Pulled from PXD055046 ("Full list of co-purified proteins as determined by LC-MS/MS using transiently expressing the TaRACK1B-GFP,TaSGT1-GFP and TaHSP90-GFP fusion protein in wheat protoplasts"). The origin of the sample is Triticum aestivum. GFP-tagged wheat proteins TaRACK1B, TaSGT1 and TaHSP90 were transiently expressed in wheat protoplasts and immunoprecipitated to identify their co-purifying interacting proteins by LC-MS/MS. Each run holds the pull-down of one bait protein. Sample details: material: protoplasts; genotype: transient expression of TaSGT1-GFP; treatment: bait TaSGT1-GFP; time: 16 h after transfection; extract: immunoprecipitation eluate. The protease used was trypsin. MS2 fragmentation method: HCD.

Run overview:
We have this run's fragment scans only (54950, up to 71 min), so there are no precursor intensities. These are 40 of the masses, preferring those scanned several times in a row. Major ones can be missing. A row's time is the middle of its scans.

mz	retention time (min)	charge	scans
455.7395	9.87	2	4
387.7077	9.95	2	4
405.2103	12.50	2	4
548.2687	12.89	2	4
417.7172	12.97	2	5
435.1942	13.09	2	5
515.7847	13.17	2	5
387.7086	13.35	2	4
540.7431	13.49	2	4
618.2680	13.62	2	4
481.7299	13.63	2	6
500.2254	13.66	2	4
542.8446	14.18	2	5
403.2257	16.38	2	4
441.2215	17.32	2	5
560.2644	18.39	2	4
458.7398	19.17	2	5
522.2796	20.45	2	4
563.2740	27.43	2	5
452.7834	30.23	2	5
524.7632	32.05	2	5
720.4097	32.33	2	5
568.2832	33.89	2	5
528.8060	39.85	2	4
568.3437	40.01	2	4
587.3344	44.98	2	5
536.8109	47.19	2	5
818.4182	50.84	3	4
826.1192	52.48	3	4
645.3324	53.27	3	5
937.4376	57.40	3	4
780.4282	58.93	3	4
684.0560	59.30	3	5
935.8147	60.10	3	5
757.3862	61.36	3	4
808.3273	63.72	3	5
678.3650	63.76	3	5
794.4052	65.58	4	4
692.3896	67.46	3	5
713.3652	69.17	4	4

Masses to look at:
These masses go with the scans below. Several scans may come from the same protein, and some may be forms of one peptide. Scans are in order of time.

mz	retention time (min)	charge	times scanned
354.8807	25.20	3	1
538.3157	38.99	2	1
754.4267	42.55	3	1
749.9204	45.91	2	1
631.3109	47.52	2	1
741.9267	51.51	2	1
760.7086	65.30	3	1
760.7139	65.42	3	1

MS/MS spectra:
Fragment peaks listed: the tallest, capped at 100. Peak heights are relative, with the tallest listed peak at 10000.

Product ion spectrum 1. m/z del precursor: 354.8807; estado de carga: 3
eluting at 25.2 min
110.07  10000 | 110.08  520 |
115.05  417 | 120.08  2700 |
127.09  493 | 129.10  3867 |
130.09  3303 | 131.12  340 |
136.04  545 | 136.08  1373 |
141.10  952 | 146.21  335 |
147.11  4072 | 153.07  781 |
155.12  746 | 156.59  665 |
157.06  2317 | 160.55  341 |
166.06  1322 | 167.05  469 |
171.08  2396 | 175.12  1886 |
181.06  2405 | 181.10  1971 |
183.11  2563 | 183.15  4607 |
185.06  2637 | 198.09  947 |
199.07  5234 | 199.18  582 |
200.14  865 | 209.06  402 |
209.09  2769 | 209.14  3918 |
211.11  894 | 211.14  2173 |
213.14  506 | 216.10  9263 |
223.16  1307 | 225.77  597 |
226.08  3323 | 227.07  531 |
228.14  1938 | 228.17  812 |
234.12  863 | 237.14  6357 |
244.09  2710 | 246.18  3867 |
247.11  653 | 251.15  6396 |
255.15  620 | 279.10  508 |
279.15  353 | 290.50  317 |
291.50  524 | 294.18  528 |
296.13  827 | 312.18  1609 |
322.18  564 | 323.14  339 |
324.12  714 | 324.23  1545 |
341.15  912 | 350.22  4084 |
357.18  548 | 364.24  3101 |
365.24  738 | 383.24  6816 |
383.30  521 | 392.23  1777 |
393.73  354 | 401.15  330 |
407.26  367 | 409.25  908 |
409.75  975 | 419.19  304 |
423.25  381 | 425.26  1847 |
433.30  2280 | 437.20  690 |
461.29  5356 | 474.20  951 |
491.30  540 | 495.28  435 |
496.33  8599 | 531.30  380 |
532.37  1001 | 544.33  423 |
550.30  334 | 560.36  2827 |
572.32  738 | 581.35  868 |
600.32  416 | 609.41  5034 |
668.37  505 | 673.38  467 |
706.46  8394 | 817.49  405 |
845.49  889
ID: INEPILHVK - 98%
Peak annotations:
110.07: Imm-H
129.10: y1-18
130.09: y1-17
147.11: y1
200.14: a2
211.11: b2-17
228.14: b2
228.17: y2-18
246.18: y2
323.14: internal NEP-18
324.23: internal PIL
341.15: internal NEP
350.22: internal LHV
357.18: b3
364.24: internal ILH
383.24: y3
409.25: y7-18^2+
437.20: b4-17
461.29: internal PILH
496.33: y4
560.36: internal PILHV
609.41: y5
706.46: y6
817.49: y7-18

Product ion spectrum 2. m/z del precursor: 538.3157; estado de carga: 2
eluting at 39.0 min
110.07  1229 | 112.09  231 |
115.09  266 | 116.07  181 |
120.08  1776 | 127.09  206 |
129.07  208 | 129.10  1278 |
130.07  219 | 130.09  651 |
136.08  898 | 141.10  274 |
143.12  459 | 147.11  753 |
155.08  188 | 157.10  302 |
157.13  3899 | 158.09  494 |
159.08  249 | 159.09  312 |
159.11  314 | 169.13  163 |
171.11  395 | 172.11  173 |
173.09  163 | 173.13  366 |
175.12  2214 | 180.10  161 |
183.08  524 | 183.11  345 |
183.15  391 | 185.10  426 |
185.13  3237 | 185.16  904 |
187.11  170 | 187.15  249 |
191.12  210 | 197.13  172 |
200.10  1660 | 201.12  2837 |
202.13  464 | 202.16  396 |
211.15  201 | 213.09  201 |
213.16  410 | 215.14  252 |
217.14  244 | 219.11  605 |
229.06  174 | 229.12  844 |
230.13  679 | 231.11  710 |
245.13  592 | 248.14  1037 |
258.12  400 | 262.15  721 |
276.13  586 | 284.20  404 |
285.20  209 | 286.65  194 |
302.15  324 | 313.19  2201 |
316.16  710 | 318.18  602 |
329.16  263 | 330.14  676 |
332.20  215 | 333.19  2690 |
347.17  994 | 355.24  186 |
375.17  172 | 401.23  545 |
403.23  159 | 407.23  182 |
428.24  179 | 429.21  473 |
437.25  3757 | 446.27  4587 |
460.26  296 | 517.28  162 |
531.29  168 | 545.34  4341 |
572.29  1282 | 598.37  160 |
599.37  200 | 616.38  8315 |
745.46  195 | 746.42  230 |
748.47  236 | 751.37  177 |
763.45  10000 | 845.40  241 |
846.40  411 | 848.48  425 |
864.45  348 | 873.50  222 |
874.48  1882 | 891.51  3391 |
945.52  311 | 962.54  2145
ID: LAQFAVIASR - 99%
Peak annotations:
112.09: Imm-R-17
120.08: Imm-F
143.12: internal AV-28
157.13: a2
158.09: y1-17
159.08: internal AS
171.11: internal AV
172.11: internal AQ-28
175.12: y1
185.13: b2
185.16: internal VI-28
191.12: internal FA-28
200.10: internal AQ
213.16: internal VI
219.11: internal FA
245.13: y2-17
248.14: internal QF-28
262.15: y2
276.13: internal QF
284.20: internal AVI
285.20: a3
313.19: b3
316.16: y3-17
318.18: internal FAV
333.19: y3
347.17: internal AQF
355.24: internal AVIA
437.25: y8-18^2+
446.27: y4
460.26: b4
531.29: b5
545.34: y5
598.37: y6-18
616.38: y6
746.42: y7-17
763.45: y7
873.50: y8-18
874.48: y8-17
891.51: y8
945.52: y9-17
962.54: y9

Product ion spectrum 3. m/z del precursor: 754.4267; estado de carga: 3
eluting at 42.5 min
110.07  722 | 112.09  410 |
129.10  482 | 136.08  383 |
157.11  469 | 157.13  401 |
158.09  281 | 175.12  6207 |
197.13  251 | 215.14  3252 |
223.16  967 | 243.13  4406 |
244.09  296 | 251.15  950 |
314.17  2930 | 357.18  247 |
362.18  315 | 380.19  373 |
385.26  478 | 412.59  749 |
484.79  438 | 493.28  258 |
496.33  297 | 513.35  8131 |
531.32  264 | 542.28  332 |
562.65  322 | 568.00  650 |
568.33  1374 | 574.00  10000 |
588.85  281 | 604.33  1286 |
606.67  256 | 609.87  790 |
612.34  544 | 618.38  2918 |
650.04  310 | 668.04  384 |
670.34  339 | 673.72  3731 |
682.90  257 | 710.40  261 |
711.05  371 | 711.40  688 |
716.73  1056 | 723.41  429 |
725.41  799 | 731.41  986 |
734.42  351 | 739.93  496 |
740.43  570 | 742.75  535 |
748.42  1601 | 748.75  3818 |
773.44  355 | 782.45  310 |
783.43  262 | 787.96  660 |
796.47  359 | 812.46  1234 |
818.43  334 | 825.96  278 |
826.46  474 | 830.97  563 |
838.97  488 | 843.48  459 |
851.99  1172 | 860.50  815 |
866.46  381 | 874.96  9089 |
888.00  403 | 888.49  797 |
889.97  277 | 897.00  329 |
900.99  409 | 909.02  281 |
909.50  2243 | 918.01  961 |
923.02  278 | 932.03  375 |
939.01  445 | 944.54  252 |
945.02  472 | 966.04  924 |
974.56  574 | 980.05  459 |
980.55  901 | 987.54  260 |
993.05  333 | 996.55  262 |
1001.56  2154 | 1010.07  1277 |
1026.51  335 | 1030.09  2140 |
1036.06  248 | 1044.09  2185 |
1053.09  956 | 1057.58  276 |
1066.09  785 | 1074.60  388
ID: no reliable match

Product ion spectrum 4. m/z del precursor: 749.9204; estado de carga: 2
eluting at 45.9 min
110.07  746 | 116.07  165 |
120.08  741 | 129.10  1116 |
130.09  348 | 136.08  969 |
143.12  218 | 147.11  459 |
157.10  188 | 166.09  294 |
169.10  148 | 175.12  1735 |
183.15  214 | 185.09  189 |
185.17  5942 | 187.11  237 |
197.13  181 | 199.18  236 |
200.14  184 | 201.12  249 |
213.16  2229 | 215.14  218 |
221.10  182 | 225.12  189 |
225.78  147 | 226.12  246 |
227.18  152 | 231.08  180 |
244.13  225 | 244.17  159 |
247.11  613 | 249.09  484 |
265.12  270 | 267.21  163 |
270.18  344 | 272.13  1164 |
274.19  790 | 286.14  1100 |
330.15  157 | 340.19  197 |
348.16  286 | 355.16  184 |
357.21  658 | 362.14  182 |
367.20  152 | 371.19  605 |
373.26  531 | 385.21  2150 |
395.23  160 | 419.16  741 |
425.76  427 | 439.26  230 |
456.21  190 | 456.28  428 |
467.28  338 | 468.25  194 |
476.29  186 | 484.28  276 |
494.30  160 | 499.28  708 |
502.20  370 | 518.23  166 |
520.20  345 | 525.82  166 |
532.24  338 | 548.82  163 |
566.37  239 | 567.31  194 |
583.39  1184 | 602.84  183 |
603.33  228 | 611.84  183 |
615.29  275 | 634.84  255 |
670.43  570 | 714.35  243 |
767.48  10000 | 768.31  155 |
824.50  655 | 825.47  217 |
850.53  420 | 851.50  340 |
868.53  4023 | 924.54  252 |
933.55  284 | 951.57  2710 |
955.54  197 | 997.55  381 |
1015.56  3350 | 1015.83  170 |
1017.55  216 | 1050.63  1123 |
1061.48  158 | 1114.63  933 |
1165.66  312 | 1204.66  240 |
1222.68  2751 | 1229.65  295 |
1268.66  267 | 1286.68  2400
ID: VIGDVM(ox)TPSPLVVR - 99%
Peak annotations:
157.10: internal PS-28
175.12: y1
185.09: internal PS
185.17: a2
213.16: b2
221.10: internal M(ox)T-28
231.08: internal M(ox)T-18
247.11: internal VM(ox)
249.09: internal M(ox)T
270.18: b3
272.13: internal GDV
274.19: y2
286.14: internal IGD
330.15: internal VM(ox)T-18
348.16: internal VM(ox)T
357.21: a4
362.14: internal DVM(ox)
367.20: b4-18
373.26: y3
385.21: b4
395.23: internal PSPL
419.16: internal GDVM(ox)
425.76: y8-18^2+
456.28: a5
484.28: b5
494.30: internal PSPLV
499.28: y9-18^2+
548.82: y10-18^2+
566.37: y5-17
567.31: b6-64
583.39: y5
634.84: y12-18^2+
670.43: y6
714.35: b7-18
767.48: y7
851.50: y8-17
868.53: y8
951.57: y9-64
997.55: y9-18
1015.56: y9
1050.63: y10-64
1114.63: y10
1165.66: y11-64
1222.68: y12-64
1229.65: y11
1268.66: y12-18
1286.68: y12

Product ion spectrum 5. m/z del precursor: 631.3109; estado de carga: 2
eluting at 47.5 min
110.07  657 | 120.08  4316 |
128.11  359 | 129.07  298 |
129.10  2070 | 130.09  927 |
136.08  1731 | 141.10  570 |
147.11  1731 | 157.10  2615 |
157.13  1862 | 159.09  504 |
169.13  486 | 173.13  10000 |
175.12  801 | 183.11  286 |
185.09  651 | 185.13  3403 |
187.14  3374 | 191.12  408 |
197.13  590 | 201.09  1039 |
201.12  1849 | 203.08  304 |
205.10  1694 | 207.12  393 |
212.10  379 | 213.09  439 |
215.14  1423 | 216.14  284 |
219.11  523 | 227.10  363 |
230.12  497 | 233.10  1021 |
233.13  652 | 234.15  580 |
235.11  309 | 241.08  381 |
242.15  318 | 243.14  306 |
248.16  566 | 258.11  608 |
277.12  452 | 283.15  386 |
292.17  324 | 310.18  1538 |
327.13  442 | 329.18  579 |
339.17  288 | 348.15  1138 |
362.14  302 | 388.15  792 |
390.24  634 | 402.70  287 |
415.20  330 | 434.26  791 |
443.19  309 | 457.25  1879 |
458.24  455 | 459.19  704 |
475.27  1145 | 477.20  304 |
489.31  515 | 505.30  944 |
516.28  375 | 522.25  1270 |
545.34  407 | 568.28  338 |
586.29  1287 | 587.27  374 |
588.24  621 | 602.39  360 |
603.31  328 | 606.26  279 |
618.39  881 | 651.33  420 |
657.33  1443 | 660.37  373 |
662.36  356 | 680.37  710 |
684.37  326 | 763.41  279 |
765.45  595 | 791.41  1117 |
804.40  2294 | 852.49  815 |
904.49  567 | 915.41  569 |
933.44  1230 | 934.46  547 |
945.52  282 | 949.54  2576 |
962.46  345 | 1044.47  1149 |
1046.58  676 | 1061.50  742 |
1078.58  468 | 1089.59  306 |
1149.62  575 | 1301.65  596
ID: SLQEFAEFYK - 99%
Peak annotations:
120.08: Imm-F
129.10: y1-18
130.09: y1-17
136.08: Imm-Y
147.11: y1
173.13: a2
183.11: b2-18
201.12: b2
292.17: y2-18
310.18: y2
329.18: b3
348.15: internal EFA
402.70: y6^2+
457.25: y3
477.20: internal EFAE
522.25: y8-18^2+
568.28: y4-18
586.29: y4
657.33: y5
804.40: y6
933.44: y7
1044.47: y8-17
1061.50: y8
Looks chimeric with: IAEPSFLASVTK [z=2] - b2 185.13, y2 248.16, y4 434.26, y5 505.30, y6 618.39, y7 765.45, y8 852.49, y9 949.54, y10 1078.58, y11 1149.62

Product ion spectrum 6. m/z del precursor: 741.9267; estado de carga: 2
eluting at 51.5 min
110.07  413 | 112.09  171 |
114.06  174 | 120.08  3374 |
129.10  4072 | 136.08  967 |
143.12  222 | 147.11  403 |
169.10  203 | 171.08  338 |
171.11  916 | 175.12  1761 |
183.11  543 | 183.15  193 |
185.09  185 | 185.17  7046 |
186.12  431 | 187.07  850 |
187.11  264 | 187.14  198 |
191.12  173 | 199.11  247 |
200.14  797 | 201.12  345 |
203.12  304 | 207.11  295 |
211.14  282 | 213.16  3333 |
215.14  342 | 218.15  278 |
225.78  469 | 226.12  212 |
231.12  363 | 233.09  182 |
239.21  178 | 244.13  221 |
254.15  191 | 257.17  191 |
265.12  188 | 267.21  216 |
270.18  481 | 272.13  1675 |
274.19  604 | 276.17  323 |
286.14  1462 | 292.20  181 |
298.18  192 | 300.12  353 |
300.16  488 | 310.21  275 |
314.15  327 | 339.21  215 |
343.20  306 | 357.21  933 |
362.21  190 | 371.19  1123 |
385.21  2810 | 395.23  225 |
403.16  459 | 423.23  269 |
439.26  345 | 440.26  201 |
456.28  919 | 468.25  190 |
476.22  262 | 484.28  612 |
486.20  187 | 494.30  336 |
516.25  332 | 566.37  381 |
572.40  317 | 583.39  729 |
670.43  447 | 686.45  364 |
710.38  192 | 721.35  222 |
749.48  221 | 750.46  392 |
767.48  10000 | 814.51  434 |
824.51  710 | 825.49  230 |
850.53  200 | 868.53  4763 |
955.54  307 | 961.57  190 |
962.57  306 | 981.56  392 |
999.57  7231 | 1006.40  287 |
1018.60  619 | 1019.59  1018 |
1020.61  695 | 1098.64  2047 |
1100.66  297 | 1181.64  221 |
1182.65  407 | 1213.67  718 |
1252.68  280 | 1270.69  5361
Compared with scan 4, this peptide measures about 15.99 Da lighter. Recurring here: that scan's b4, b5, y1, y2, y5, y6, y7 and y8. Shifted by that mass: scan 4's y9 to 999.57, y10 to 1098.64, y11 to 1213.67, y12 to 1270.69.
ID: VIGDVMTPSPLVVR - 90%
Peak annotations:
112.09: Imm-R-17
143.12: internal IG-28
171.11: internal IG
175.12: y1
183.15: internal PL-28
185.09: internal PS
185.17: a2
199.11: internal TP
203.12: internal VM-28
211.14: internal PL
213.16: b2
231.12: internal VM
233.09: internal MT
257.17: y2-17
270.18: b3
272.13: internal GDV
274.19: y2
286.14: internal IGD
298.18: internal SPL
310.21: internal PLV
357.21: a4
385.21: b4
395.23: internal PSPL
403.16: internal GDVM
456.28: a5
484.28: b5
494.30: internal PSPLV
566.37: y5-17
583.39: y5
670.43: y6
749.48: y7-18
750.46: y7-17
767.48: y7
868.53: y8
981.56: y9-18
999.57: y9
1098.64: y10
1213.67: y11
1252.68: y12-18
1270.69: y12

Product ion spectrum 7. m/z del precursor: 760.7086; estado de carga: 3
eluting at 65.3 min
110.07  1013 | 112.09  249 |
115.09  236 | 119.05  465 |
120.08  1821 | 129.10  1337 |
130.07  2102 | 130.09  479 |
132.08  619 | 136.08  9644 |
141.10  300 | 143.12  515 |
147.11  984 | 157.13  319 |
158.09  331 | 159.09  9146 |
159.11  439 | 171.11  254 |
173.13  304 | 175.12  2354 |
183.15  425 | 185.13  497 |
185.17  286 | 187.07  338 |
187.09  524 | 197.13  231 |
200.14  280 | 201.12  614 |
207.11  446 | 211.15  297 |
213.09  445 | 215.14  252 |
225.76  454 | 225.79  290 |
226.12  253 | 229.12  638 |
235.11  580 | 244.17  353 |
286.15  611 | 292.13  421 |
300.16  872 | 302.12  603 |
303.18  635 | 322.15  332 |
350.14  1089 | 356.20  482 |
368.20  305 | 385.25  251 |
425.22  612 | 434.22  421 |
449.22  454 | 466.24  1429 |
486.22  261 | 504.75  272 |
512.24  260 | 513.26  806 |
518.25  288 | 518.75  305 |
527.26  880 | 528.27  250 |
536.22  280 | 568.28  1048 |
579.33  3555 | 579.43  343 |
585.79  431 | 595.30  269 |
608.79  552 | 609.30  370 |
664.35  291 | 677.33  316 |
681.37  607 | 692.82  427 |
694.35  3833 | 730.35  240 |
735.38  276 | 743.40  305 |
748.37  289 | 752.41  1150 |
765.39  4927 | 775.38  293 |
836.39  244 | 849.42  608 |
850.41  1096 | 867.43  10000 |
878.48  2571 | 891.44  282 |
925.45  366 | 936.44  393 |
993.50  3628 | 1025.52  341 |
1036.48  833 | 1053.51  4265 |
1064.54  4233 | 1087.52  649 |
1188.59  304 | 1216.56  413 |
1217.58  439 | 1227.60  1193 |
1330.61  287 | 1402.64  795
ID: QARPDLADWYADLADLYQR - 99%
Peak annotations:
112.09: Imm-R-17
136.08: Imm-Y
157.13: internal LA-28
158.09: y1-17
159.09: Imm-W
175.12: y1
185.13: internal LA
187.07: internal AD
201.12: internal DL-28
207.11: internal YA-28
213.09: internal PD
229.12: internal DL
235.11: internal YA
286.15: y2-17
292.13: internal YQ
300.16: internal DLA
302.12: internal DW
303.18: y2
350.14: internal YAD
356.20: b3
368.20: b7-17^2+
425.22: b8-18^2+
434.22: b8^2+
449.22: y3-17
466.24: y3
518.25: b9-18^2+
518.75: b9-17^2+
527.26: b9^2+
536.22: internal ADWY
568.28: b5
579.33: y4
608.79: b10^2+
664.35: b6-17
677.33: y5-17
681.37: b6
692.82: b12-18^2+
694.35: y5
735.38: b7-17
748.37: y6-17
752.41: b7
765.39: y6
849.42: b8-18
850.41: b8-17
867.43: b8
878.48: y7
993.50: y8
1025.52: a9
1036.48: b9-17
1053.51: b9
1064.54: y9
1188.59: a10
1216.56: b10
1227.60: y10
1402.64: b12

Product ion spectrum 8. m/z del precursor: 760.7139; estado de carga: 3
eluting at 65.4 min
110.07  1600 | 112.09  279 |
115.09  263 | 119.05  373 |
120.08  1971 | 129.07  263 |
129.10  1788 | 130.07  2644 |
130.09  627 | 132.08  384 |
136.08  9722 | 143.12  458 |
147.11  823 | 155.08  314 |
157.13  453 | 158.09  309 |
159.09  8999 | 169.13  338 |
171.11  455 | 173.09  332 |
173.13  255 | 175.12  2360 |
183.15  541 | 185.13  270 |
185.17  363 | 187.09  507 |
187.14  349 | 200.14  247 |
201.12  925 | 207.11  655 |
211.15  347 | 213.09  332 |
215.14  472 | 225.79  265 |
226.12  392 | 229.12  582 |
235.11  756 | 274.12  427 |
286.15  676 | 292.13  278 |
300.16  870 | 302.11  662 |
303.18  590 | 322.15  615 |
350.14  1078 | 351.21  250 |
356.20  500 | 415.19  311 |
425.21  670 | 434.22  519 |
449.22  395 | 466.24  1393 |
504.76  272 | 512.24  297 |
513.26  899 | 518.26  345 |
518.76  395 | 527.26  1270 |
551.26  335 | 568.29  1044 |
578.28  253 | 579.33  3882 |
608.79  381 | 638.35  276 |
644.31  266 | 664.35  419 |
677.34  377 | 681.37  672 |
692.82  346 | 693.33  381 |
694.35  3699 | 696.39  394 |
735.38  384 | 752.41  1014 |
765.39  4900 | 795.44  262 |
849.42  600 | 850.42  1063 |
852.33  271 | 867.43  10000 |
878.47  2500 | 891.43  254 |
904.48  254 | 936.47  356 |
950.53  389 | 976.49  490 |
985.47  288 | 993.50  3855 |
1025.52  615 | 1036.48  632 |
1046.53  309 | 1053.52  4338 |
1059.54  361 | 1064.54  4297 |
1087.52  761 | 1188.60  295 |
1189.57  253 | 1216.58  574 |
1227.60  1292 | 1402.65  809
The same precursor as scan 7 and at about the same time. The peaks in common include scan 7's y3, y4, y5, y6, y7, y8, y9 and y10.
ID: QARPDLADWYADLADLYQR - 90%
Peak annotations:
112.09: Imm-R-17
136.08: Imm-Y
157.13: internal LA-28
158.09: y1-17
159.09: Imm-W
175.12: y1
185.13: internal LA
201.12: internal DL-28
207.11: internal YA-28
213.09: internal PD
229.12: internal DL
235.11: internal YA
274.12: internal DW-28
286.15: y2-17
292.13: internal YQ
300.16: internal DLA
302.11: internal DW
303.18: y2
350.14: internal YAD
356.20: b3
415.19: internal DLAD
425.21: b8-18^2+
434.22: b8^2+
449.22: y3-17
466.24: y3
512.24: internal PDLAD
518.26: b9-18^2+
518.76: b9-18^2+ isotope
527.26: b9^2+
551.26: b5-17
568.29: b5
579.33: y4
608.79: b10^2+
644.31: b11^2+
664.35: b6-17
681.37: b6
692.82: b12-18^2+
694.35: y5
735.38: b7-17
752.41: b7
765.39: y6
849.42: b8-18
850.42: b8-17
867.43: b8
878.47: y7
993.50: y8
1025.52: a9
1036.48: b9-17
1046.53: y9-18
1053.52: b9
1064.54: y9
1216.58: b10
1227.60: y10
1402.65: b12

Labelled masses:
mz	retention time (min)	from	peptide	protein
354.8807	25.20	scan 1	INEPILHVK	PCI domain-containing protein (A0A3B5YWW1)
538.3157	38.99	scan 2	LAQFAVIASR	PCI domain-containing protein (A0A3B5YWW1)
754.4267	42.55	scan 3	no label	-
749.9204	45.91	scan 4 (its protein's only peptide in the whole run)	VIGDVM(ox)TPSPLVVR	CBS domain-containing protein (A0A3B6KGQ3) (rests on one peptide)
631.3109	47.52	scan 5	SLQEFAEFYK	PCI domain-containing protein (A0A3B5YWW1)
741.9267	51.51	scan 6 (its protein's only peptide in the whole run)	VIGDVMTPSPLVVR	CBS domain-containing protein (A0A3B6KGQ3) (rests on one peptide)
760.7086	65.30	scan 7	QARPDLADWYADLADLYQR	PCI domain-containing protein (A0A3B5YWW1)
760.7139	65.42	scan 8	QARPDLADWYADLADLYQR	PCI domain-containing protein (A0A3B5YWW1)

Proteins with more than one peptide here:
- Scans 1, 2, 5, 7 and 8: 4 peptides of PCI domain-containing protein (LOC123126429, A0A3B5YWW1). These scans cover residues 11-29, 74-83, 110-118 and 169-178 of its 385 residues.